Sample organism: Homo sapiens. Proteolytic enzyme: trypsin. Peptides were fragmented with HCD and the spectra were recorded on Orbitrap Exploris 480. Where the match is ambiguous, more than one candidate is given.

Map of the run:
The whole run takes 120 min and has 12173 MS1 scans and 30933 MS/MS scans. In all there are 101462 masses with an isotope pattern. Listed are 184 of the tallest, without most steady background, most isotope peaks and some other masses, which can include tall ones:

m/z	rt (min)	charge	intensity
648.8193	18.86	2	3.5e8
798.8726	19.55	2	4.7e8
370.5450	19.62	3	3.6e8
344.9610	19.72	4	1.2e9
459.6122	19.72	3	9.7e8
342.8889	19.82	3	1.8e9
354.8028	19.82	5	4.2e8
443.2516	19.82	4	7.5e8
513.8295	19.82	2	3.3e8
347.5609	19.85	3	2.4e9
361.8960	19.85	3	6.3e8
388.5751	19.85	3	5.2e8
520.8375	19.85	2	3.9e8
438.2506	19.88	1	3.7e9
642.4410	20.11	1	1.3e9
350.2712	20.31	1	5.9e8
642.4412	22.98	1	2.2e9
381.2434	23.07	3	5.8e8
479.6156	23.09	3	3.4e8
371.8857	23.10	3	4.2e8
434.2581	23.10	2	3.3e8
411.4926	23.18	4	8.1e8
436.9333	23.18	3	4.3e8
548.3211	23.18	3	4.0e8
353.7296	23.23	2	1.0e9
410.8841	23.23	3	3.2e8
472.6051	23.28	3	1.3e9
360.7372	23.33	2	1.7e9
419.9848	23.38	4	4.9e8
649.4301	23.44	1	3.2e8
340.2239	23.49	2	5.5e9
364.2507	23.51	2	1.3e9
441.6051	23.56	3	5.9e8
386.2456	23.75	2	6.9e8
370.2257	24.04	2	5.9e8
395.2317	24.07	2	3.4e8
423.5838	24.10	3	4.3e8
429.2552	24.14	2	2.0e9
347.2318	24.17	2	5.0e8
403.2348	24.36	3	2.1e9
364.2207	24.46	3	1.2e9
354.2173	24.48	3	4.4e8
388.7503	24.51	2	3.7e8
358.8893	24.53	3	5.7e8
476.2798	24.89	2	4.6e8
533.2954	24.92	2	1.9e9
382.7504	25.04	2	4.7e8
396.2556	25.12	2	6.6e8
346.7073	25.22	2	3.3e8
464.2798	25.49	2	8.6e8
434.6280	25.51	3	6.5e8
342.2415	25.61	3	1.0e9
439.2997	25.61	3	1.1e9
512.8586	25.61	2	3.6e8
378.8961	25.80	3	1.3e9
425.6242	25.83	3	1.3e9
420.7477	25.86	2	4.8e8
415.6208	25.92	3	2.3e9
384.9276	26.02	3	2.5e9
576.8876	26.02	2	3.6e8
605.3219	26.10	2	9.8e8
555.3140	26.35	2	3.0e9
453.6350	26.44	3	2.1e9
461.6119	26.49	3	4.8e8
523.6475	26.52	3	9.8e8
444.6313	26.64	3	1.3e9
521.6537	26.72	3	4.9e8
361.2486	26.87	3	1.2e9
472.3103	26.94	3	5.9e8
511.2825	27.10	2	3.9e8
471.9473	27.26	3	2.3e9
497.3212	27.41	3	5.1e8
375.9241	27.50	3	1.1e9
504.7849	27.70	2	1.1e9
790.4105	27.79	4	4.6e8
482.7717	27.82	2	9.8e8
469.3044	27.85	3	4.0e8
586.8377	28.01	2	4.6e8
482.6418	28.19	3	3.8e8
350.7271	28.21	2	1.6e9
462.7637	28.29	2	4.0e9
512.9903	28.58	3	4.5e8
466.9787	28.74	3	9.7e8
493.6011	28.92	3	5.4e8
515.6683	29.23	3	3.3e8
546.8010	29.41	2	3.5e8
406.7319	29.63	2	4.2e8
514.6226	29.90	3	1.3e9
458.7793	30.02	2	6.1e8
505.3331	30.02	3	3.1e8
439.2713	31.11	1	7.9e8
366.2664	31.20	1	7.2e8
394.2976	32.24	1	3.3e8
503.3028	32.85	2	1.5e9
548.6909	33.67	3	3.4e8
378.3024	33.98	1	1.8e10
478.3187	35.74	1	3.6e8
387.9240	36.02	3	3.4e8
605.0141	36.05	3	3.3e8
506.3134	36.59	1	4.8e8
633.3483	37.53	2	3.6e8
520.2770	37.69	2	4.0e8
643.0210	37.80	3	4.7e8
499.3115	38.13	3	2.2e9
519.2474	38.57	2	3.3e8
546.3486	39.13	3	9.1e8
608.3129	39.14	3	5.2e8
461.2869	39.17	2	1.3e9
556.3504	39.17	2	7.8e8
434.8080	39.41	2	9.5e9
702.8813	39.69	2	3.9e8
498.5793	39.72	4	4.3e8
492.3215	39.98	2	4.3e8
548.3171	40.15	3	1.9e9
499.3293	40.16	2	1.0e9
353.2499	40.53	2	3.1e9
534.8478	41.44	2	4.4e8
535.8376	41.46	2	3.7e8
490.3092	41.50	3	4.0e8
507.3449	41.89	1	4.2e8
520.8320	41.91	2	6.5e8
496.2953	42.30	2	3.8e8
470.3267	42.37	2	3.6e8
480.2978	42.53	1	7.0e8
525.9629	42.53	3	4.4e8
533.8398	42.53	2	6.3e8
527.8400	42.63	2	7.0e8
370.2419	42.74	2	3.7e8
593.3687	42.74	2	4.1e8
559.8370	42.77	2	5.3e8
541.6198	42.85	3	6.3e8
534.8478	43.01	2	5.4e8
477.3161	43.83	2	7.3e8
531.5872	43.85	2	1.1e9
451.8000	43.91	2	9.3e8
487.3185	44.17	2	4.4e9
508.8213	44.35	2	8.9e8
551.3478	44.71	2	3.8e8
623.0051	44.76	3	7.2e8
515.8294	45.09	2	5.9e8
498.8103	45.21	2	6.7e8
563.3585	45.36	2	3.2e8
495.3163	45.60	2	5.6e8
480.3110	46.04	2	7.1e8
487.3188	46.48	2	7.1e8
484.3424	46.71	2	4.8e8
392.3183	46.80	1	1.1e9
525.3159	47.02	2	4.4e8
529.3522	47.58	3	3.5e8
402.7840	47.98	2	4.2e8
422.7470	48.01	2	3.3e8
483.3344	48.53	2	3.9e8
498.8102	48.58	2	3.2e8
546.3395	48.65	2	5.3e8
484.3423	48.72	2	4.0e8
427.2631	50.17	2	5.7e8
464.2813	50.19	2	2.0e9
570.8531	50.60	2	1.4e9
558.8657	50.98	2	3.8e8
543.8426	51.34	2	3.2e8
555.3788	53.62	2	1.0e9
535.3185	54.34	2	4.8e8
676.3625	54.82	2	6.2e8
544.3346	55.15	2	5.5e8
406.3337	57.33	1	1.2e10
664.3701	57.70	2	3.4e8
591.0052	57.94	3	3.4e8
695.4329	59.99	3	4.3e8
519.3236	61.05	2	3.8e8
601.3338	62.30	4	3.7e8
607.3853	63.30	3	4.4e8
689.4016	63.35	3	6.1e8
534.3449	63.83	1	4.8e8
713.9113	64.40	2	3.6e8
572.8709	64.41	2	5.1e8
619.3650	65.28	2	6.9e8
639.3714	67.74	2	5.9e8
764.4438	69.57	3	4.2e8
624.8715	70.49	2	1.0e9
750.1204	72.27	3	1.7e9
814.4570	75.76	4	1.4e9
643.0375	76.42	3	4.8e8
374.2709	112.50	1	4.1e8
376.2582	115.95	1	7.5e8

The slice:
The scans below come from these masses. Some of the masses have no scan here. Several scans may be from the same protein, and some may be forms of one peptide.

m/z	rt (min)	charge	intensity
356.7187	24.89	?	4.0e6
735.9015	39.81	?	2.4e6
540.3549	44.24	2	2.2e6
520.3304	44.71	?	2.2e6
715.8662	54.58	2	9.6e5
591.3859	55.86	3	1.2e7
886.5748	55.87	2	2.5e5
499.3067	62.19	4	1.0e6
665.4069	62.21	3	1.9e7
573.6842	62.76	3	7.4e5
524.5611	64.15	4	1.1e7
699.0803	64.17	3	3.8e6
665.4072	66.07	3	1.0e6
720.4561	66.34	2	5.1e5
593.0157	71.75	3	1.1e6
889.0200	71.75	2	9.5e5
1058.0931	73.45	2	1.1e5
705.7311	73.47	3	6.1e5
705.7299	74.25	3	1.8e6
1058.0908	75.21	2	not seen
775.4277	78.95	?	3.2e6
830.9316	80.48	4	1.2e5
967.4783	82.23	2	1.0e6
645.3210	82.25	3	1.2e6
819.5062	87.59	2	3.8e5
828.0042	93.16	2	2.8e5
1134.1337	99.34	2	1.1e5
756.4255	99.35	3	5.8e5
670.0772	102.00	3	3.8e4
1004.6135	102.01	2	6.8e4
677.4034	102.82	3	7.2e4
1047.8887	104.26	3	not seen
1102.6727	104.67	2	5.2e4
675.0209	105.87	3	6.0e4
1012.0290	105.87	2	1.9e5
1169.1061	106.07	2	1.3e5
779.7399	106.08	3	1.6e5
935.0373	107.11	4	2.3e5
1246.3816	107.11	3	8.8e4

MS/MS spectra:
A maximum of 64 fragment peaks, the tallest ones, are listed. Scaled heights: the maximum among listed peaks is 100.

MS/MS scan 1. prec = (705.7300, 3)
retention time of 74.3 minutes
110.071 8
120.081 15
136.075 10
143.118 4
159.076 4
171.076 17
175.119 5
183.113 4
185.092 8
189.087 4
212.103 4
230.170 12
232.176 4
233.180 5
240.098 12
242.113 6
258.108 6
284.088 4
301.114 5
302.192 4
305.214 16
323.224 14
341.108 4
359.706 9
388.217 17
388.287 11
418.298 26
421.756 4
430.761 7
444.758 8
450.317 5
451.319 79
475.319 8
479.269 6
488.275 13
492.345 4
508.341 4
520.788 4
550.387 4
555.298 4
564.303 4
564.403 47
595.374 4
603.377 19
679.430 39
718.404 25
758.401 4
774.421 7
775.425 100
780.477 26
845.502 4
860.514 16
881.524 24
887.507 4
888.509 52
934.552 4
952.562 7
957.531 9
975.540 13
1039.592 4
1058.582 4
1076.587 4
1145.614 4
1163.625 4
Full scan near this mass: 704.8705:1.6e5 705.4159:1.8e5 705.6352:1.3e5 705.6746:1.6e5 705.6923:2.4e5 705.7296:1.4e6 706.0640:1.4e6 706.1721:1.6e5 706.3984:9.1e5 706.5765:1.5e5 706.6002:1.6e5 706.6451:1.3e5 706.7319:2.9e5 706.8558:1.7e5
Marked peaks: 159.076 internal-SA, 171.076 internal-ST-18, 189.087 internal-ST, 301.114 internal-GQD, 305.214 cleaved tag, 418.298 b1, 451.319 y1, 475.319 b2, 564.403 y2, 603.377 b3, 679.430 y3, 718.404 b4, 758.401 b5-17, 775.425 b5, 780.477 y4, 860.514 a6, 881.524 y5, 888.509 b6, 934.552 y6-18, 952.562 y6, 957.531 b7-18, 975.540 b7, 1039.592 y7, 1058.582 b8-18, 1076.587 b8, 1145.614 b9-18, 1163.625 b9
Assignment: (tmtpro)-IGQDGISTSATTN(deam)LK(tmtpro), very strong

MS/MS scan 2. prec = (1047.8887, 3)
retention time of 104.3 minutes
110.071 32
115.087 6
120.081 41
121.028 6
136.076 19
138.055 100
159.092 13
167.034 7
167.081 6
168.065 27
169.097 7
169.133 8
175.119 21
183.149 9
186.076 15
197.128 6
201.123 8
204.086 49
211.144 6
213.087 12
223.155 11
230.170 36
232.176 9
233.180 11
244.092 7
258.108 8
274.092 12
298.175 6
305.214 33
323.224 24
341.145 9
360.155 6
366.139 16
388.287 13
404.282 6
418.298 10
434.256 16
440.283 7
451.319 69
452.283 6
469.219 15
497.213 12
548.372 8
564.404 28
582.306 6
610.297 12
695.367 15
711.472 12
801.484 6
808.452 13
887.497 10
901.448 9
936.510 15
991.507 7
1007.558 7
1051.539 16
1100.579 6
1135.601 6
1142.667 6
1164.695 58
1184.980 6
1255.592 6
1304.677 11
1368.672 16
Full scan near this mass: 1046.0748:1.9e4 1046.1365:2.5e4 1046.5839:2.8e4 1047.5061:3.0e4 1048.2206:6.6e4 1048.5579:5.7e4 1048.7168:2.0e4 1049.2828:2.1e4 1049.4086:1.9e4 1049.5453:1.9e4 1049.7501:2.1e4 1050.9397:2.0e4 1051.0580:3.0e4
Marked peaks: 110.071 Imm-H, 120.081 Imm-F, 305.214 cleaved tag, 341.145 internal-PEN, 360.155 internal-PDF, 434.256 b1, 451.319 y1, 497.213 internal-PDFH, 564.404 y2, 610.297 internal-PDFHI, 695.367 b3, 711.472 y3, 808.452 b4, 887.497 y12^2, 936.510 b5, 1051.539 b6, 1164.695 y7, 1255.592 b8, 1304.677 b9-64, 1368.672 b9
Assignment: (tmtpro)-EFNLQN(deam)M(ox)GLPDFHIPENLFLK(tmtpro), very strong

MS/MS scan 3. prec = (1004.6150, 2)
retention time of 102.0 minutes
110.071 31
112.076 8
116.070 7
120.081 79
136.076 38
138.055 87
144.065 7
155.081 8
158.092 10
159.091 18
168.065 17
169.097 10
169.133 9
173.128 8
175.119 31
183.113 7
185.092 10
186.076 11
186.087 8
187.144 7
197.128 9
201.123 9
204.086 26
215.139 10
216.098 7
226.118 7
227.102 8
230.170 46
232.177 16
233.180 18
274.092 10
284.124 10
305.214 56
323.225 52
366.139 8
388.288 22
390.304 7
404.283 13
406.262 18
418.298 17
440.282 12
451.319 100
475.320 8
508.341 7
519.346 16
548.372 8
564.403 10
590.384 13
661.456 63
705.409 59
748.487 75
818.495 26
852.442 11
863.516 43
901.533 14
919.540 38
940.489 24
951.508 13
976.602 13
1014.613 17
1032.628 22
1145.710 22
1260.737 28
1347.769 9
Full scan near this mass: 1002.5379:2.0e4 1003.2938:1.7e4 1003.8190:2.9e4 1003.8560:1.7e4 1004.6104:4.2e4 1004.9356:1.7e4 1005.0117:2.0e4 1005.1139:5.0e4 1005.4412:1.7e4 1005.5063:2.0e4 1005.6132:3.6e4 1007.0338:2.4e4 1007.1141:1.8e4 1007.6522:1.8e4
Marked peaks: 185.092 internal-SP, 187.144 internal-LT-28, 197.128 internal-LT-18, 215.139 internal-LT, 305.214 cleaved tag, 406.262 b1, 451.319 y1, 519.346 b2, 564.403 y2, 590.384 b3, 661.456 y3, 705.409 b4, 748.487 y4, 818.495 b5, 863.516 y5, 901.533 b6-18, 919.540 b6, 976.602 y6, 1014.613 b7-18, 1032.628 b7, 1145.710 b8, 1260.737 b9, 1347.769 b10
Assignment: (tmtpro)-TLADLTLLDSPIK(tmtpro), very strong

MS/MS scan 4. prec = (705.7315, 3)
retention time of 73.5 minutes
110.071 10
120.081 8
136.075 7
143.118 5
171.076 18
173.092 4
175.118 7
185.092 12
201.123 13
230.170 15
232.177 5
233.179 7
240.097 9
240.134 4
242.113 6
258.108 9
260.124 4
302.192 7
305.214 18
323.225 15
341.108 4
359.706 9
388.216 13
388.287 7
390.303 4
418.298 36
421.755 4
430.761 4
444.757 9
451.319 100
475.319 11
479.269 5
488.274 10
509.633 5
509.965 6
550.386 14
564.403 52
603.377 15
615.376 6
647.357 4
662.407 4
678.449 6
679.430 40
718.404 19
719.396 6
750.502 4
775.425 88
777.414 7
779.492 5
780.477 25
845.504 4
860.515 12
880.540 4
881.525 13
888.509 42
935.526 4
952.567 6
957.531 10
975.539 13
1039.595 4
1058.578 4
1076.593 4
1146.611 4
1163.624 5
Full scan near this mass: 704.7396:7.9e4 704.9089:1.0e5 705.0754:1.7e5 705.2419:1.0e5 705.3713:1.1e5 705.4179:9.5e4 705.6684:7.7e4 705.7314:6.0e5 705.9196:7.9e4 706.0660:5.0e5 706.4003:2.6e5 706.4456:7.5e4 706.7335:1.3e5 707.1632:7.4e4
Same precursor as scan 1. Recurring here: scan 1's b9, y1, y2, y3, y4, y5, y6 and y7.
Marked peaks: 173.092 internal-AT, 201.123 internal-IS, 242.113 internal-TSA-18, 260.124 internal-TSA, 305.214 cleaved tag, 390.303 a1, 418.298 b1, 451.319 y1, 475.319 b2, 564.403 y2, 603.377 b3, 662.407 y3-17, 679.430 y3, 718.404 b4, 775.425 b5, 780.477 y4, 860.515 a6, 881.525 y5, 888.509 b6, 952.567 y6, 957.531 b7-18, 975.539 b7, 1039.595 y7, 1058.578 b8-18, 1076.593 b8, 1163.624 b9
Assignment: (tmtpro)-IGQDGISTSATTN(deam)LK(tmtpro), very strong

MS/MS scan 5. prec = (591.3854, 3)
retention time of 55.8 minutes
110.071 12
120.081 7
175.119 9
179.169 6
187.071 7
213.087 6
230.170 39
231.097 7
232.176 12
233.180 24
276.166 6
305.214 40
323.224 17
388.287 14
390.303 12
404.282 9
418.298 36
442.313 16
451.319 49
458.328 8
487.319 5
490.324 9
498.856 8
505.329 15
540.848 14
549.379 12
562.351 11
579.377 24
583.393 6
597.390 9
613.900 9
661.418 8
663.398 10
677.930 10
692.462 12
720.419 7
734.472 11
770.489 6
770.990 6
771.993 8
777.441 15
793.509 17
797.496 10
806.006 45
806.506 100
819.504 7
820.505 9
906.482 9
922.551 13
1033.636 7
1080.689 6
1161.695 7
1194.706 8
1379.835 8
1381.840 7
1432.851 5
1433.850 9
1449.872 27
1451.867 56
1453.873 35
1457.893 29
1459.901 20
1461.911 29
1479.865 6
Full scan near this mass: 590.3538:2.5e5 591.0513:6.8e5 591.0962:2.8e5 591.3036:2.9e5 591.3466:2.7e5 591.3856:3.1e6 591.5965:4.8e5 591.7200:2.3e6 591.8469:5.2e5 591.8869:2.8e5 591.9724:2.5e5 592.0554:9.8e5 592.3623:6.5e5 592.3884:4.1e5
Marked peaks: 305.214 cleaved tag, 390.303 a1, 418.298 b1, 451.319 y1, 490.324 b3^2, 540.848 b4^2, 562.351 y2-17, 579.377 y2, 597.390 b5^2, 661.418 b6^2, 663.398 internal-K(tmtpro)ET, 677.930 y6^2, 692.462 y3, 793.509 y4, 922.551 y5, 1080.689 b4
Assignment: (tmtpro)-LK(tmtpro)ETIQK(tmtpro), very strong

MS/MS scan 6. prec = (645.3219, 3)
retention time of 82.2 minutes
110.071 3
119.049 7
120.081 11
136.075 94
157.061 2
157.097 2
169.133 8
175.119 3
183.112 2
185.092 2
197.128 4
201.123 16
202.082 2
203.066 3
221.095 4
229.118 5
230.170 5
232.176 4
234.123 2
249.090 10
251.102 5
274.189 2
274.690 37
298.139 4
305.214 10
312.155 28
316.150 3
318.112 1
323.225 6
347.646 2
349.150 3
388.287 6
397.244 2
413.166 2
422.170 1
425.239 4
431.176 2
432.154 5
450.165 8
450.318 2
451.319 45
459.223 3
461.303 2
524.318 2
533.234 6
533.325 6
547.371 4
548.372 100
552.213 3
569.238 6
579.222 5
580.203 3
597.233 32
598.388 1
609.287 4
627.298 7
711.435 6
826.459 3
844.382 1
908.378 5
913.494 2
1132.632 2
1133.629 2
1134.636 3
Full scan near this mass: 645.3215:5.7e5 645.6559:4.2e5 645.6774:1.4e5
Marked peaks: 120.081 Imm-F, 136.075 Imm-Y, 169.133 internal-PV-28, 183.112 internal-LS-18, 185.092 b2-64, 197.128 internal-PV, 201.123 internal-LS, 202.082 internal-SN, 203.066 internal-SD, 221.095 a2, 229.118 internal-DL, 249.090 b2, 274.690 y2^2, 298.139 internal-DLS-18, 305.214 cleaved tag, 312.155 internal-PVD, 316.150 internal-DLS, 318.112 b3-18, 349.150 internal-SNF, 422.170 a4, 425.239 internal-PVDL, 431.176 internal-DLSD, 432.154 b4-18, 450.165 b4, 451.319 y1, 459.223 internal-FPVD, 533.234 b5-64, 548.372 y2, 569.238 a5, 579.222 b5-18, 580.203 b5-17, 597.233 b5, 627.298 internal-PVDLSD, 711.435 y3, 826.459 y4, 844.382 b8-64, 908.378 b8, 913.494 y5
Assignment: M(ox)TSNFPVDLSDYPK(tmtpro), very strong

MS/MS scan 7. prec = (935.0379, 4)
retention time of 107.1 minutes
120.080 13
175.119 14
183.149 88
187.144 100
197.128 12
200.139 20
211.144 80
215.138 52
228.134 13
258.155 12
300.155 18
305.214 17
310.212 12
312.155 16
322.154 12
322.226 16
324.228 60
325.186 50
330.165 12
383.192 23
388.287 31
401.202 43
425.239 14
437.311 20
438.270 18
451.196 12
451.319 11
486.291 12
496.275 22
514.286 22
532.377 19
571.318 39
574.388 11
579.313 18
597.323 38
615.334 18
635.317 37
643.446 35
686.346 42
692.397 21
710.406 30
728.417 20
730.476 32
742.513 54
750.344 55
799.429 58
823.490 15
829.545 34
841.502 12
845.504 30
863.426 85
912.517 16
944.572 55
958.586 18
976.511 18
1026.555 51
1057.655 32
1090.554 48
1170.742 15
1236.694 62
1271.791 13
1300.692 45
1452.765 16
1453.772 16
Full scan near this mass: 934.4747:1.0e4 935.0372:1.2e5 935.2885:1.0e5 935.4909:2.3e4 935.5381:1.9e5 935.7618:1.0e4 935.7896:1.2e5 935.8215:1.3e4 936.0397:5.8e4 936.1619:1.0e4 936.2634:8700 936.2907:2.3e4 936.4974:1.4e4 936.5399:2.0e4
Marked peaks: 175.119 y1, 183.149 internal-PI-28, 187.144 a2, 197.128 b2-18, 200.139 internal-IN-28, 211.144 internal-PI, 215.138 b2, 228.134 internal-IN, 258.155 y2-64, 300.155 internal-LAD, 305.214 cleaved tag, 310.212 internal-VPL, 312.155 internal-DLT-18, 322.154 y2, 324.228 internal-PLL, 325.186 internal-PIN, 330.165 internal-DLT, 383.192 b4-18, 401.202 b4, 437.311 internal-PLLL, 438.270 internal-PINI, 451.196 y3, 486.291 a5, 496.275 b5-18, 514.286 b5, 532.377 internal-K(tmtpro)V, 571.318 y5-64, 597.323 b6-18, 615.334 b6, 635.317 y5, 643.446 internal-PIK(tmtpro), 686.346 y6-64, 710.406 b7-18, 728.417 b7, 730.476 internal-SPIK(tmtpro), 742.513 internal-PIK(tmtpro)V, 750.344 y6, 799.429 y7-64, 823.490 b8-18, 841.502 b8, 863.426 y7, 912.517 y8-64, 976.511 y8, 1026.555 y9-64, 1090.554 y9, 1236.694 y11-64, 1300.692 y11, 1452.765 y13-64, 1453.772 y13-64+i
Assignment: TLADLTLLDSPIK(tmtpro)VPLLLSEPINIIDALEM(ox)R, very strong

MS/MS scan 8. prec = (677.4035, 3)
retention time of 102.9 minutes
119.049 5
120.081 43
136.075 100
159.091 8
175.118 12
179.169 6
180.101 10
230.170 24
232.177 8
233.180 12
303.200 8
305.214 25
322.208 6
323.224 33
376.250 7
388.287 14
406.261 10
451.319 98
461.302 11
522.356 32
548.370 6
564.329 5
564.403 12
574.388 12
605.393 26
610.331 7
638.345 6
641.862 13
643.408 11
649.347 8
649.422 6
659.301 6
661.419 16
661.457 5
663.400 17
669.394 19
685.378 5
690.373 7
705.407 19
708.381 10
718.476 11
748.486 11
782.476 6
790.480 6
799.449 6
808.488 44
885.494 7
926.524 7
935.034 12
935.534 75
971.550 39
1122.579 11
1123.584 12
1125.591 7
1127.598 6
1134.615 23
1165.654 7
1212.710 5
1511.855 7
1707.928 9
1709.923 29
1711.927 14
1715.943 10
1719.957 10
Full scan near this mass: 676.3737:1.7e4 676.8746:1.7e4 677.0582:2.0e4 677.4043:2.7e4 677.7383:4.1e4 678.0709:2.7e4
Relative to scan 3, this peptide measures about 21.97 Da heavier. Shared peaks include that scan's b1, b4, y1, y2, y3 and y4. Shifted by that mass: scan 3's y5 to 885.494.
Marked peaks: 305.214 cleaved tag, 406.261 b1, 451.319 y1, 564.403 y2, 661.457 y3, 663.400 y9^2, 705.407 b4, 748.486 y4, 885.494 y5, 1212.710 y8, 1511.855 y11
Assignment: (tmtpro)-TLADLTLLDSPIK(tmtpro) with a sodium ion in place of a proton (+21.982 Da); the site is not settled, strong

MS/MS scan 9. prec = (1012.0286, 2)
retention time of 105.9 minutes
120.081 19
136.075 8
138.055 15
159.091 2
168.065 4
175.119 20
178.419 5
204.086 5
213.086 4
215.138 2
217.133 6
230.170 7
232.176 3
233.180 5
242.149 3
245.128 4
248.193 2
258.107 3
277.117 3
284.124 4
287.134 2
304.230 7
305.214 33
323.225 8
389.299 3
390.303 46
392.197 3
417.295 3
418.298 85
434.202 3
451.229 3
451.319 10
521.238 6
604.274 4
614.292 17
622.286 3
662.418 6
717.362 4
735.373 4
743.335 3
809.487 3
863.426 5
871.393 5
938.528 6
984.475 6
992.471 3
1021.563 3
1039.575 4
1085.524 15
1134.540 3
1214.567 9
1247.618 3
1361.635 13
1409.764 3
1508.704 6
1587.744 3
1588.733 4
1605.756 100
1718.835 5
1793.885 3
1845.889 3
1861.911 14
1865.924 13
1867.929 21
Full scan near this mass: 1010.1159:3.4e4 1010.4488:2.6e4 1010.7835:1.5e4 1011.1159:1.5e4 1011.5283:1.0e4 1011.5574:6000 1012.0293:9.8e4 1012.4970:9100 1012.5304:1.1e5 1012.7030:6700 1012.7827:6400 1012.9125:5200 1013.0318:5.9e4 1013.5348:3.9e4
Marked peaks: 120.081 Imm-F, 136.075 Imm-Y, 175.119 y1, 215.138 internal-TL, 217.133 internal-PF-28, 242.149 internal-LQ, 245.128 internal-PF, 258.107 internal-QE, 277.117 internal-FE, 287.134 y2-17, 305.214 cleaved tag, 390.303 a1, 392.197 internal-PFF, 418.298 b1, 434.202 y3-17, 451.229 y3, 521.238 internal-PFFE, 614.292 y4, 622.286 internal-PFFET, 662.418 b3, 735.373 internal-PFFETL, 743.335 y5, 809.487 b4, 871.393 y6, 938.528 b5, 984.475 y7, 1021.563 b6-18, 1039.575 b6, 1085.524 y8, 1214.567 y9, 1361.635 y10, 1409.764 b9, 1508.704 y11, 1587.744 y12-18, 1588.733 y12-17, 1605.756 y12
Assignment: (tmtpro)-LPFFETLQEYFER, very strong

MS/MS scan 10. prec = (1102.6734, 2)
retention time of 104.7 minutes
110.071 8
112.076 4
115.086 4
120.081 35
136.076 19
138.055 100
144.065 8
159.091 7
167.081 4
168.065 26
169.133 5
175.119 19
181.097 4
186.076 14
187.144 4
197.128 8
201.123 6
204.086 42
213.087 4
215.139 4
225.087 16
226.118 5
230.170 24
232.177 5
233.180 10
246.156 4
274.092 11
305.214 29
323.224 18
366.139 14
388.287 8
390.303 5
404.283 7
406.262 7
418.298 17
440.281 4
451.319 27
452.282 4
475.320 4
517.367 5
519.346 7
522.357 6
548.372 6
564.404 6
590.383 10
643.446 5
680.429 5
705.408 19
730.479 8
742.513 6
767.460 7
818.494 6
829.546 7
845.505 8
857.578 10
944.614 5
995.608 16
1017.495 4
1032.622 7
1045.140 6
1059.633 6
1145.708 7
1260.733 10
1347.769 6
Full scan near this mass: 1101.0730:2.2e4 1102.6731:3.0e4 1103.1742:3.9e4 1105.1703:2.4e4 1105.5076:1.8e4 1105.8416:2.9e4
Compared with scan 3, the neutral mass is about 196.12 Da heavier. Recurring here: scan 3's b2, b3, b4, b5, b7, b8, b9 and b10. Shifted by that mass: that scan's y3 to 857.578 (y5 here), y4 to 944.614 (y6 here), y5 to 1059.633 (y7 here).
Marked peaks: 197.128 y2-18, 215.139 y2, 305.214 cleaved tag, 406.262 b1, 519.346 b2, 590.383 b3, 705.408 b4, 742.513 y4-18, 818.494 b5, 857.578 y5, 944.614 y6, 995.608 b13^2, 1032.622 b7, 1045.140 b14^2, 1059.633 y7, 1145.708 b8, 1260.733 b9, 1347.769 b10
Assignment: (tmtpro)-TLADLTLLDSPIK(tmtpro)VP, very strong

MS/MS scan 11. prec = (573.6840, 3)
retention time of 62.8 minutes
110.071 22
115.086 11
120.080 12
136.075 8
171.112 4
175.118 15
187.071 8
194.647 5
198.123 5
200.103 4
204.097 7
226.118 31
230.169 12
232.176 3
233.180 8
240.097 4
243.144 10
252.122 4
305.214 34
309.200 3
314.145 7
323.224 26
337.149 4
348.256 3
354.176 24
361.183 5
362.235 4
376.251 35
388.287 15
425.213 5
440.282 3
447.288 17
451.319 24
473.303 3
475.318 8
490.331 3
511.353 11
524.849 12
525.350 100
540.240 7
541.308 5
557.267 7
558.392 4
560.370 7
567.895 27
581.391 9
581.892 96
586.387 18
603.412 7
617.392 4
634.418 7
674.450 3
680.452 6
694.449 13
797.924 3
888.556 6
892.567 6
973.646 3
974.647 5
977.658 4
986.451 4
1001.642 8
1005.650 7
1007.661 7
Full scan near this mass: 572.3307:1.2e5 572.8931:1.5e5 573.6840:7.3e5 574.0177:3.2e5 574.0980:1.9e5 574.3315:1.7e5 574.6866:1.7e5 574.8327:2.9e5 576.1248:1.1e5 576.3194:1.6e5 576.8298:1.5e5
Marked peaks: 187.071 y2-17, 204.097 y2, 305.214 cleaved tag, 314.145 y3-18, 348.256 a1, 354.176 internal-PQQ, 376.251 b1, 425.213 internal-PQQA, 447.288 b2, 525.350 b5^2, 540.240 y5-17, 557.267 y5, 560.370 b3, 581.892 b6^2, 603.412 internal-LGK(tmtpro), 617.392 b4, 674.450 internal-ALGK(tmtpro), 694.449 b8^2
Assignment: (tmtpro)-AALGK(tmtpro)LPQQAN, very strong

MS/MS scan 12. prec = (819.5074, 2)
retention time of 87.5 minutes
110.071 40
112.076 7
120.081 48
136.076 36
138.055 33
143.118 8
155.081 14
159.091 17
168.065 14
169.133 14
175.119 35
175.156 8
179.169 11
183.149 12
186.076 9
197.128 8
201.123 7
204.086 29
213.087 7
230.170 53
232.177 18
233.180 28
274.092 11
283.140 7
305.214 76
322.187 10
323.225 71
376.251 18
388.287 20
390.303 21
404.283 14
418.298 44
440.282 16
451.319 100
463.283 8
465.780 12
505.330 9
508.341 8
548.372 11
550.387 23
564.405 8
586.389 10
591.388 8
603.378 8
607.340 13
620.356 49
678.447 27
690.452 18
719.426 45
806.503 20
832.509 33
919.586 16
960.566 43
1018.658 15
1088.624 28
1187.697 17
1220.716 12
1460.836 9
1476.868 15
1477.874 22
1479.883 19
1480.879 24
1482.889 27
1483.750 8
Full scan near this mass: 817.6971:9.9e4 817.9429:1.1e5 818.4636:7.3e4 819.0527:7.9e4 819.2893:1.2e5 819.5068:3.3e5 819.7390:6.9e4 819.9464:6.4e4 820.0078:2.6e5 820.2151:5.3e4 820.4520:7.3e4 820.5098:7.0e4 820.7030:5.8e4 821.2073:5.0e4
Marked peaks: 305.214 cleaved tag, 390.303 a1, 418.298 b1, 451.319 y1, 505.330 b2, 550.387 y2, 620.356 b3, 678.447 y3, 719.426 b4, 806.503 y4, 832.509 b5, 919.586 y5, 960.566 b6, 1018.658 y6, 1088.624 b7, 1187.697 b8, 1220.716 y8
Assignment: (tmtpro)-LSN(deam)VLQQVK(tmtpro), very strong

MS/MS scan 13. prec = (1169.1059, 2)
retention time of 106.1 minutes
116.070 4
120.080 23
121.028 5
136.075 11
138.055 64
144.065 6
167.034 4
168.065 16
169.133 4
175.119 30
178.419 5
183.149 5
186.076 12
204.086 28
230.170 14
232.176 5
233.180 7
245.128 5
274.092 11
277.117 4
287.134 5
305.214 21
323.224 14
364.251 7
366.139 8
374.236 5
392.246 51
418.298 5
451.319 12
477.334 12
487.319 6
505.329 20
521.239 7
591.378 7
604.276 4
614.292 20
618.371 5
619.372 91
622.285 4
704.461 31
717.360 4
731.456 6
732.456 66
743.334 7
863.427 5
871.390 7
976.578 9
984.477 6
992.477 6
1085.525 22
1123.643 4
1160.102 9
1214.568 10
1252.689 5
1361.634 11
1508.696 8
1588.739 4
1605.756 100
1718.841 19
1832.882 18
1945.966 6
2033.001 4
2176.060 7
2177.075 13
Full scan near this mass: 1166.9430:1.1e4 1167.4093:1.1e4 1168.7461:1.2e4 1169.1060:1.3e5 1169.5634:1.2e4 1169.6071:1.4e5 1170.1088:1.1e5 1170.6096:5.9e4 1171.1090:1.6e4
Relative to scan 9, this peptide measures about 314.15 Da heavier. Recurring here: that scan's y5, y6, y7, y8, y9, y10, y11 and y12. Moved by the same mass: scan 9's b1 to 732.456 (b4 here), b3 to 976.578 (b6 here), b4 to 1123.643 (b7 here), b5 to 1252.689 (b8 here).
Marked peaks: 120.080 Imm-F, 136.075 Imm-Y, 175.119 y1, 245.128 internal-PF, 277.117 internal-FE, 287.134 y2-17, 305.214 cleaved tag, 364.251 a1, 392.246 b1, 477.334 a2, 487.319 b2-18, 505.329 b2, 521.239 internal-PFFE, 591.378 a3, 614.292 y4, 619.372 b3, 622.285 internal-PFFET, 704.461 a4, 732.456 b4, 743.334 y5, 871.390 y6, 976.578 b6, 984.477 y7, 1085.525 y8, 1123.643 b7, 1160.102 prec-18^2, 1214.568 y9, 1252.689 b8, 1361.634 y10, 1508.696 y11, 1588.739 y12-17, 1605.756 y12, 1718.841 y13, 1832.882 y14, 1945.966 y15
Assignment: (tmtpro)-SINLPFFETLQEYFER, very strong

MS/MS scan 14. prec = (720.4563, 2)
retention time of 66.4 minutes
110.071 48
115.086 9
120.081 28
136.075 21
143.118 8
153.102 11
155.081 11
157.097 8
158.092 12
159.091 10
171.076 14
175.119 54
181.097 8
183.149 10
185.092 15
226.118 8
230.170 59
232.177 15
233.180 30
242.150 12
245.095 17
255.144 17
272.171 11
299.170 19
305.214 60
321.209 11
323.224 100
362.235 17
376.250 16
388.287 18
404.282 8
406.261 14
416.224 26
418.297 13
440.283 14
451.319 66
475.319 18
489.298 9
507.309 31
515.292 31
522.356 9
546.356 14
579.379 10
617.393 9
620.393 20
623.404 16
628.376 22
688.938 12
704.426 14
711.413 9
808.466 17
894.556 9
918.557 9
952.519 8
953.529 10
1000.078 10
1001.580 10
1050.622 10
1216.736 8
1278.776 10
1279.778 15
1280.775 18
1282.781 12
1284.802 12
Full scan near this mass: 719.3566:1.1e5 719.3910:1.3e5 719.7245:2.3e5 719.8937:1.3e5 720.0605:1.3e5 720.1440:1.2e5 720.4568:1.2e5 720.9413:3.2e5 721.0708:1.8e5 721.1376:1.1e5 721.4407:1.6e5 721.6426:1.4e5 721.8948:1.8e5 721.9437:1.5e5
Marked peaks: 305.214 cleaved tag, 362.235 b1, 451.319 y1, 475.319 b2, 522.356 y2, 546.356 b3, 617.393 b4, 623.404 y3, 704.426 b5, 894.556 y6, 918.557 b7
Assignment: (tmtpro)-GIAASITAK(tmtpro), very strong

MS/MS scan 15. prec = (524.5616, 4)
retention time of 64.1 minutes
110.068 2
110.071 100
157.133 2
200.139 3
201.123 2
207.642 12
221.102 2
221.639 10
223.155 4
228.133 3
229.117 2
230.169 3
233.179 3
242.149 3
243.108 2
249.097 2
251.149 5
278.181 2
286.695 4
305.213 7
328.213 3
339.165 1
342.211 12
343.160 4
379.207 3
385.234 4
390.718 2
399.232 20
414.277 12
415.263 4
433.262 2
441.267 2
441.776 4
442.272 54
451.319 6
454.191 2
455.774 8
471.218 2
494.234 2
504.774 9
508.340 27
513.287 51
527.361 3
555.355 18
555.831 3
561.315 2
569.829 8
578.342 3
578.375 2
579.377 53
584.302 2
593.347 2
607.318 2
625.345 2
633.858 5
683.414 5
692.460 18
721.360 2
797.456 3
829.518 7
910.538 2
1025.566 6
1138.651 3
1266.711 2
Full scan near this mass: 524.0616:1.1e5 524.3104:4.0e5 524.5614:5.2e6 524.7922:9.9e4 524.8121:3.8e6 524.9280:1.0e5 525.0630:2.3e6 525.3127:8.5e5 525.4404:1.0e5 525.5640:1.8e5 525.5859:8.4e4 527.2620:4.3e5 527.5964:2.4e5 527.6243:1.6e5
Marked peaks: 110.071 Imm-H, 200.139 internal-NI-28, 201.123 internal-ID-28, 221.639 b1^2, 223.155 internal-HL-28, 228.133 internal-NI, 229.117 internal-ID, 242.149 internal-IQ, 243.108 internal-QN, 251.149 internal-HL, 278.181 b2^2, 305.213 cleaved tag, 342.211 b3^2, 343.160 internal-NID, 379.207 internal-IQH, 390.718 b4-17^2, 399.232 b4^2, 414.277 a1, 415.263 y5^2, 442.272 b1, 451.319 y1, 455.774 b5^2, 471.218 internal-QNID, 494.234 internal-DIQH, 504.774 b6-17^2, 508.340 y2, 513.287 b6^2, 527.361 a2, 555.355 b2, 561.315 b7-17^2, 569.829 b7^2, 579.377 y3, 593.347 y8^2, 625.345 b8-17^2, 633.858 b8^2, 683.414 b3, 692.460 y4, 797.456 b4, 829.518 y5, 910.538 b5, 1025.566 b6, 1138.651 b7, 1266.711 b8
Assignment: (tmtpro)-HIQNIDIQHLAGK(tmtpro), very strong

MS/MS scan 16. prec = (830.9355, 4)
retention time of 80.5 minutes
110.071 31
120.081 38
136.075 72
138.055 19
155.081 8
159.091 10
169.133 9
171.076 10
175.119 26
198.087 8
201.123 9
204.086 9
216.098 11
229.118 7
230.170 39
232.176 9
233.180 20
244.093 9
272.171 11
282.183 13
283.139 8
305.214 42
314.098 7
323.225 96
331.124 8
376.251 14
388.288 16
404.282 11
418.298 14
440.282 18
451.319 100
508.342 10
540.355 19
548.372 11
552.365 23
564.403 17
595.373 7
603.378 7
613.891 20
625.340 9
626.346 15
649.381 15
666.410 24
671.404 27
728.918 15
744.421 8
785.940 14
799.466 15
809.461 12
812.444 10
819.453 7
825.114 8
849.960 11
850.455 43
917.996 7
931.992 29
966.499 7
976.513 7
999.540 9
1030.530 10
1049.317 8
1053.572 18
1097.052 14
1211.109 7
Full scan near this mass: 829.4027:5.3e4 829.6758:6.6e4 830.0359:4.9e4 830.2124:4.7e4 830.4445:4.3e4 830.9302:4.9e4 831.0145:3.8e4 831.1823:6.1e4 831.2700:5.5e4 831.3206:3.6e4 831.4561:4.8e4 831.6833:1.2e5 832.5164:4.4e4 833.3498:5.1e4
Marked peaks: 120.081 Imm-F, 136.075 Imm-Y, 198.087 internal-SQ-18, 201.123 internal-DL-28, 216.098 internal-SQ, 229.118 internal-DL, 244.093 internal-NE, 305.214 cleaved tag, 331.124 internal-SQD, 418.298 b1, 451.319 y1, 540.355 b4^2, 552.365 y2, 613.891 b5^2, 649.381 y3-17, 666.410 y3, 671.404 b6^2, 728.918 b7^2, 785.940 b8^2, 812.444 y4-17, 850.455 b9^2, 931.992 b10^2, 966.499 b11-18^2, 1030.530 b12-18^2, 1097.052 b13^2, 1211.109 b15^2
Assignment: (tmtpro)-LK(tmtpro)TQFN(deam)N(deam)NEYSQDLDAYNTK(tmtpro), strong; else (tmtpro)-LK(tmtpro)TQFN(deam)NN(deam)EYSQDLDAYNTK(tmtpro), very weak

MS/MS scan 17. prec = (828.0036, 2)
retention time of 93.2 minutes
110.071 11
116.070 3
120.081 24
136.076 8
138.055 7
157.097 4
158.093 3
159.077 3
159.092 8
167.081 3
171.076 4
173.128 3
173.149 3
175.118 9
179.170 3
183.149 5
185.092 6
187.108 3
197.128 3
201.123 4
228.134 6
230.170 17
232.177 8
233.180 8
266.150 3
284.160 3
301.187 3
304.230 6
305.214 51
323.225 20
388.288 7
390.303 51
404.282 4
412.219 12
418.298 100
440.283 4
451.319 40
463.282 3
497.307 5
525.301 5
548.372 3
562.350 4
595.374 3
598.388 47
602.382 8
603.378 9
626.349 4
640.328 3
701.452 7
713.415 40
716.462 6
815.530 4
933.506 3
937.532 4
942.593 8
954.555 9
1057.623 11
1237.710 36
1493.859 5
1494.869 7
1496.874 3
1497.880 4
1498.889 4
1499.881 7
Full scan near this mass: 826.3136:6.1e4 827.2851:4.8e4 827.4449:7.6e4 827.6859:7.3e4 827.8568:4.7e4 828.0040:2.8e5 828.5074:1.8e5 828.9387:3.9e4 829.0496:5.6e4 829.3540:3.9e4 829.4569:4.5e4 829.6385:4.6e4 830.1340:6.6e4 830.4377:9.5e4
Marked peaks: 120.081 Imm-F, 157.097 internal-PS-28, 167.081 internal-PS-18, 185.092 internal-PS, 187.108 internal-SV, 228.134 internal-VQ, 266.150 internal-PSV-18, 284.160 internal-PSV, 305.214 cleaved tag, 390.303 a1, 412.219 internal-PSVQ, 418.298 b1, 451.319 y1, 525.301 internal-PSVQI, 598.388 y2, 602.382 b3, 640.328 internal-PSVQIN(deam), 701.452 b4, 713.415 y3, 937.532 y5-17, 942.593 b6, 954.555 y5, 1057.623 b7, 1237.710 y8
Assignment: (tmtpro)-IPSVQIN(deam)FK(tmtpro), very strong

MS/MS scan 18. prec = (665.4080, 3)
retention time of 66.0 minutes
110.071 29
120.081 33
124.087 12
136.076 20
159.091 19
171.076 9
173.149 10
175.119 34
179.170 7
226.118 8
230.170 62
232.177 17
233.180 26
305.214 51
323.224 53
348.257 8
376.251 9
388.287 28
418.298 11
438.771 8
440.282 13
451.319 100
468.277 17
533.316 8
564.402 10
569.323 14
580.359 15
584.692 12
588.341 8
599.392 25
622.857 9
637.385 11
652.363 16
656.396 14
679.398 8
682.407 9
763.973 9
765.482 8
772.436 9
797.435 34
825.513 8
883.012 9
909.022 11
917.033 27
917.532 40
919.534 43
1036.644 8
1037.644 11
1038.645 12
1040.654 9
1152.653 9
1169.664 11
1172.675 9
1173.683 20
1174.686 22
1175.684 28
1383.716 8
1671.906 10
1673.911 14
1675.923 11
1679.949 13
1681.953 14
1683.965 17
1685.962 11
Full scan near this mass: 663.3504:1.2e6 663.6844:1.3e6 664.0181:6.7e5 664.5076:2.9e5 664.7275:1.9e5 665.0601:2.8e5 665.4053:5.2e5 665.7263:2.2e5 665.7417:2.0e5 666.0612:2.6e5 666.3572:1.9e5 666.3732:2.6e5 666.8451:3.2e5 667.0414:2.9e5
Marked peaks: 136.076 Imm-Y, 305.214 cleaved tag, 440.282 a1, 451.319 y1, 468.277 b1, 564.402 y2, 569.323 b2, 599.392 y5^2, 682.407 b3, 763.973 y8^2, 765.482 y4, 797.435 b4
Assignment: (tmtpro)-YTLN(deam)K(tmtpro)NSLK(tmtpro), very strong

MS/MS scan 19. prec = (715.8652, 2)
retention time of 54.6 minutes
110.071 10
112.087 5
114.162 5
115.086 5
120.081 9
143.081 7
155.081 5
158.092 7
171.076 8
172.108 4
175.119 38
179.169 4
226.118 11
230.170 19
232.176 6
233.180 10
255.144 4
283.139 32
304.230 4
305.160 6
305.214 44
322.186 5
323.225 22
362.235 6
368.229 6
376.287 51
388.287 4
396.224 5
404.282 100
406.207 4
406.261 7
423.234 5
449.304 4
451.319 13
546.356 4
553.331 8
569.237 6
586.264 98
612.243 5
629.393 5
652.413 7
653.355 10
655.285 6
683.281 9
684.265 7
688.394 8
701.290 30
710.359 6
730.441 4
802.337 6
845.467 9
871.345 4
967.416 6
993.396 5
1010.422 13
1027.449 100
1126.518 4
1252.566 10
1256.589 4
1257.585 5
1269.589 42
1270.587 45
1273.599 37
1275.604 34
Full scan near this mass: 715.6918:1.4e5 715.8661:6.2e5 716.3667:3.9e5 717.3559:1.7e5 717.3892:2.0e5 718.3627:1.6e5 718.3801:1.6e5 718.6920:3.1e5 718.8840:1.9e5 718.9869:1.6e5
Marked peaks: 112.087 Imm-R-17, 120.081 Imm-F, 158.092 y1-17, 175.119 y1, 226.118 internal-PQ, 305.160 y2-17, 305.214 cleaved tag, 322.186 y2, 376.287 a1, 404.282 b1, 406.207 y3-17, 423.234 y3, 569.237 y4-17, 586.264 y4, 629.393 b3, 683.281 y5-18, 684.265 y5-17, 701.290 y5, 730.441 b4, 802.337 y6, 845.467 b5, 1010.422 y8-17, 1027.449 y8
Assignment: (tmtpro)-VPQTDM(diox)TFR, strong

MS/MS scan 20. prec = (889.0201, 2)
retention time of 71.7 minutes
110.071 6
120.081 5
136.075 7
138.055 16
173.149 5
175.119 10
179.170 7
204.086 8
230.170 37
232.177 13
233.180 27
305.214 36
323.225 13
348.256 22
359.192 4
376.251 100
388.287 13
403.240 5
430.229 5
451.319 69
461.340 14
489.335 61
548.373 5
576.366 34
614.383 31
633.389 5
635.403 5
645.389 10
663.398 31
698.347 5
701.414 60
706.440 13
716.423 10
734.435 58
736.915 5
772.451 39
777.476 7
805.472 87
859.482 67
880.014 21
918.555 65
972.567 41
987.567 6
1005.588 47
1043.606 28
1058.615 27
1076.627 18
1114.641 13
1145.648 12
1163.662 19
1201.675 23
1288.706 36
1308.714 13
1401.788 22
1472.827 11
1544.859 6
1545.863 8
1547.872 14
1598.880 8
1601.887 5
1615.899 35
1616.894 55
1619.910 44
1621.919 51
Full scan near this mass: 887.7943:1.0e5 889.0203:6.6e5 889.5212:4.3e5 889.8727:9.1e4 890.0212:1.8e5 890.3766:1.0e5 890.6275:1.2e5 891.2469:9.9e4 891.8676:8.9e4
Marked peaks: 136.075 Imm-Y, 305.214 cleaved tag, 348.256 a1, 359.192 internal-ISSA, 376.251 b1, 451.319 y1, 461.340 a2, 489.335 b2, 548.373 a3, 576.366 b3, 614.383 y2, 635.403 a4, 645.389 b4-18, 663.398 b4, 701.414 y3, 706.440 a5, 716.423 b5-18, 734.435 b5, 772.451 y4, 777.476 a6, 805.472 b6, 859.482 y5, 880.014 prec-18^2, 918.555 b7, 972.567 y6, 1005.588 b8, 1043.606 y7, 1058.615 b9-18, 1076.627 b9, 1114.641 y8, 1145.648 b10-18, 1163.662 b10, 1201.675 y9, 1288.706 y10, 1308.714 b11-18, 1401.788 y11
Assignment: (tmtpro)-AISSAALSASYK(tmtpro), very strong

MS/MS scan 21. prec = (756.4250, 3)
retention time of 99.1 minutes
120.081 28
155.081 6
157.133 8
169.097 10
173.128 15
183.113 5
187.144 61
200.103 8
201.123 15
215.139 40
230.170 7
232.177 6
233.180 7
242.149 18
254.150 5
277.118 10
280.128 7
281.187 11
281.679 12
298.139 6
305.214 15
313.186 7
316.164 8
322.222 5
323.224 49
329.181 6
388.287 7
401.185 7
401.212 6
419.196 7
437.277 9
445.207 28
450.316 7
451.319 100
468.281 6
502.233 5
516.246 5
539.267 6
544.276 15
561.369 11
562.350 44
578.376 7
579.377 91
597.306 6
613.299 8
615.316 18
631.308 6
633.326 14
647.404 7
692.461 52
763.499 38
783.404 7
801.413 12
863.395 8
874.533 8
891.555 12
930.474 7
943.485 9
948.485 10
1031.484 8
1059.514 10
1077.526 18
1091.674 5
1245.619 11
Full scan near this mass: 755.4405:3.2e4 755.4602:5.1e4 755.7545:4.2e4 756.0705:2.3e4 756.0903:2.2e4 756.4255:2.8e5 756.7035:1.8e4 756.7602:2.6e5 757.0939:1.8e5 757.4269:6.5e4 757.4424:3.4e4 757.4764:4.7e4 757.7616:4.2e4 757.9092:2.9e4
Marked peaks: 120.081 Imm-F, 169.097 internal-PA, 173.128 internal-SL-28, 183.113 internal-SL-18, 187.144 a2, 200.103 internal-QA, 201.123 internal-SL, 215.139 b2, 242.149 internal-LQ, 277.118 internal-FE, 281.679 y2-17^2, 305.214 cleaved tag, 313.186 internal-LQA, 316.164 internal-PAF, 329.181 internal-SLQ, 419.196 internal-LGTM(ox), 445.207 internal-PAFE, 451.319 y1, 468.281 b5-18, 544.276 internal-PAFEV, 561.369 y2-18, 562.350 y2-17, 579.377 y2, 615.316 b6-18, 631.308 internal-PAFEVS, 633.326 b6, 692.461 y3, 763.499 y4, 783.404 b8-18, 801.413 b8, 874.533 y5-17, 891.555 y5, 930.474 b9-18, 948.485 b9, 1059.514 b10-18, 1077.526 b10, 1091.674 y7, 1245.619 b12-18
Assignment: TILGTM(ox)PAFEVSLQALQK(tmtpro), very strong

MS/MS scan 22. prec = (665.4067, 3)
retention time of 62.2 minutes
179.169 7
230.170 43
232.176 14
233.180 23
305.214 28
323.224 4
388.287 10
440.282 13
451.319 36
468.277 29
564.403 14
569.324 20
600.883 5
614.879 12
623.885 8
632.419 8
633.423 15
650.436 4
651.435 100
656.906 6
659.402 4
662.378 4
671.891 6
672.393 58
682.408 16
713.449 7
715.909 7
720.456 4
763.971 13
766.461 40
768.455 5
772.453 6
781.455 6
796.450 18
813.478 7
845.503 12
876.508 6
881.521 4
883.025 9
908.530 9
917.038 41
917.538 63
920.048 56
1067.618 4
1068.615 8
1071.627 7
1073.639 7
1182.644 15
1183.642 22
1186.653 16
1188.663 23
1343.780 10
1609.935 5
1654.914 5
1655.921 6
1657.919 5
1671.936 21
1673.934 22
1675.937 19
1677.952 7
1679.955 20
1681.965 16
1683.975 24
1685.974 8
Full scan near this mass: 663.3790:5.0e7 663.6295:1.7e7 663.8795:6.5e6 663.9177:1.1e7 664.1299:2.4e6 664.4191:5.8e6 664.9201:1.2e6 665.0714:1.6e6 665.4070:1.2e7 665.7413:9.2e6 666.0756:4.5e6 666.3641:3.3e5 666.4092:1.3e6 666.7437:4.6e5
The same precursor as scan 18, but 4 min earlier. A modification may sit on another residue here, which would move the fragments between the two sites. Shared peaks include that scan's b1, b2, b3, y1, y2 and y8^2.
Marked peaks: 305.214 cleaved tag, 440.282 a1, 451.319 y1, 468.277 b1, 564.403 y2, 569.324 b2, 614.879 b5^2, 633.423 y3-18, 651.435 y3, 656.906 y6^2, 659.402 prec-18^3, 662.378 internal-NK(tmtpro)N(deam), 672.393 b6^2, 682.408 b3, 713.449 y7^2, 715.909 b7^2, 763.971 y8^2, 766.461 y4, 768.455 a4, 772.453 b8^2, 796.450 b4, 1343.780 b6
Assignment: (tmtpro)-YTLNK(tmtpro)N(deam)SLK(tmtpro), very strong

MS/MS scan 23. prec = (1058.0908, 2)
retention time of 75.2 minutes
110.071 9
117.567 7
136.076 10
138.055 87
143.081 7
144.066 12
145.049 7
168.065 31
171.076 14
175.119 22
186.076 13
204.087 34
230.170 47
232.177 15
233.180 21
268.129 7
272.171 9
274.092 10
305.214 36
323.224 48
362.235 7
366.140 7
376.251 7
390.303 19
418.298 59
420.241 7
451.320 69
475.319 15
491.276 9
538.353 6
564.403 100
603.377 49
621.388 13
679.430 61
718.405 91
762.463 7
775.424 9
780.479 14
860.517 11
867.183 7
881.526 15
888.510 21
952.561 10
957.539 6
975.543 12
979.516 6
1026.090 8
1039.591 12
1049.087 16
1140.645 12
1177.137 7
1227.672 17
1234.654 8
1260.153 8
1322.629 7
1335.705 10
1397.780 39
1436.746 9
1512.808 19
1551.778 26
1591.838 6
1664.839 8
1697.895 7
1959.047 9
The same neutral mass as scan 1, at another charge. Recurring here: that scan's b7, y1, y2, y3, y4, y5, y6 and y7.
Marked peaks: 305.214 cleaved tag, 390.303 a1, 418.298 b1, 451.320 y1, 475.319 b2, 564.403 y2, 603.377 b3, 679.430 y3, 718.405 b4, 762.463 y4-18, 775.424 b5, 780.479 y4, 860.517 a6, 881.526 y5, 888.510 b6, 952.561 y6, 957.539 b7-18, 975.543 b7, 1039.591 y7, 1049.087 prec-18^2, 1140.645 y8, 1227.672 y9, 1234.654 b10, 1335.705 b11, 1397.780 y11, 1436.746 b12, 1512.808 y12, 1551.778 b13, 1697.895 y14
Assignment: (tmtpro)-IGQDGISTSATTN(deam)LK(tmtpro), very strong

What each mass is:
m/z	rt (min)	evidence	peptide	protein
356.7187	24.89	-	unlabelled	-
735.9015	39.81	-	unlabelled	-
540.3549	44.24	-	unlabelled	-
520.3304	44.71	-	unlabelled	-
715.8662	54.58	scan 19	(tmtpro)-VPQTDM(diox)TFR	APOB
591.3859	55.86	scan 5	(tmtpro)-LK(tmtpro)ETIQK(tmtpro)	APOB (or a close relative)
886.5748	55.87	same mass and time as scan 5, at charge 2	(tmtpro)-LK(tmtpro)ETIQK(tmtpro)	APOB (or a close relative)
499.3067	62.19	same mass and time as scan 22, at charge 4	(tmtpro)-YTLNK(tmtpro)N(deam)SLK(tmtpro)	APOB
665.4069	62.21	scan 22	(tmtpro)-YTLNK(tmtpro)N(deam)SLK(tmtpro)	APOB
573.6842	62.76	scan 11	(tmtpro)-AALGK(tmtpro)LPQQAN	APOB
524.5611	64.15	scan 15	(tmtpro)-HIQNIDIQHLAGK(tmtpro)	APOB
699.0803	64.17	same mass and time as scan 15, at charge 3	(tmtpro)-HIQNIDIQHLAGK(tmtpro)	APOB
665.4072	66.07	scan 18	(tmtpro)-YTLN(deam)K(tmtpro)NSLK(tmtpro)	APOB
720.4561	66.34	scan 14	(tmtpro)-GIAASITAK(tmtpro)	APOB
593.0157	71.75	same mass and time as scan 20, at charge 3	(tmtpro)-AISSAALSASYK(tmtpro)	APOB
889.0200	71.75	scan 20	(tmtpro)-AISSAALSASYK(tmtpro)	APOB
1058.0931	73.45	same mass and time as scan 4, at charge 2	(tmtpro)-IGQDGISTSATTN(deam)LK(tmtpro)	APOB
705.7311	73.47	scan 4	(tmtpro)-IGQDGISTSATTN(deam)LK(tmtpro)	APOB
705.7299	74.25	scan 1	(tmtpro)-IGQDGISTSATTN(deam)LK(tmtpro)	APOB
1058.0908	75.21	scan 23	(tmtpro)-IGQDGISTSATTN(deam)LK(tmtpro)	APOB
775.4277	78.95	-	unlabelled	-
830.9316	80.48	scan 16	(tmtpro)-LK(tmtpro)TQFN(deam)N(deam)NEYSQDLDAYNTK(tmtpro) (site uncertain)	APOB
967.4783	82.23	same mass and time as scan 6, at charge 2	M(ox)TSNFPVDLSDYPK(tmtpro)	APOB
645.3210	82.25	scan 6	M(ox)TSNFPVDLSDYPK(tmtpro)	APOB
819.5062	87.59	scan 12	(tmtpro)-LSN(deam)VLQQVK(tmtpro)	APOB
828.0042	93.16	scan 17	(tmtpro)-IPSVQIN(deam)FK(tmtpro)	APOB
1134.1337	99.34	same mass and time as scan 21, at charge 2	TILGTM(ox)PAFEVSLQALQK(tmtpro)	APOB
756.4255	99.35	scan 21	TILGTM(ox)PAFEVSLQALQK(tmtpro)	APOB
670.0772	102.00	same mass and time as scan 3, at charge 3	(tmtpro)-TLADLTLLDSPIK(tmtpro)	APOB
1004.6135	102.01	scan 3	(tmtpro)-TLADLTLLDSPIK(tmtpro)	APOB
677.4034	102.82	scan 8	(tmtpro)-TLADLTLLDSPIK(tmtpro) and a sodium ion in place of a proton (+21.982 Da), position not fixed by the fragments	APOB
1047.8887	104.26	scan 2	(tmtpro)-EFNLQN(deam)M(ox)GLPDFHIPENLFLK(tmtpro)	APOB
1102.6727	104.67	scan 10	(tmtpro)-TLADLTLLDSPIK(tmtpro)VP	APOB
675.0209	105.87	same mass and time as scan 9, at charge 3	(tmtpro)-LPFFETLQEYFER	APOB
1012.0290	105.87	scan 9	(tmtpro)-LPFFETLQEYFER	APOB
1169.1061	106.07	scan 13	(tmtpro)-SINLPFFETLQEYFER	APOB
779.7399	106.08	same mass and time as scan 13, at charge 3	(tmtpro)-SINLPFFETLQEYFER	APOB
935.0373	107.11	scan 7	TLADLTLLDSPIK(tmtpro)VPLLLSEPINIIDALEM(ox)R	APOB
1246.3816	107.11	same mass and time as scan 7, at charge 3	TLADLTLLDSPIK(tmtpro)VPLLLSEPINIIDALEM(ox)R	APOB

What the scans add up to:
- Scans 1, 2, 3, 4, 5, 6, 7, 8, 9, 10, 11, 12, 13, 14, 15, 16, 17, 18, 19, 20, 21, 22 and 23: 19 peptides of Apolipoprotein B-100 (APOB, P04114). These scans cover residues 1189-1202, 1216-1224, 1260-1280, 1287-1295, 1647-1661, 1841-1852, 1983-2002, 2013-2043, 2068-2083, 2113-2123, 2272-2284, 2370-2385, 2592-2609, 2626-2634 and 2788-2796 of its 4563 residues. 1 of the peptides could also come from a close relative.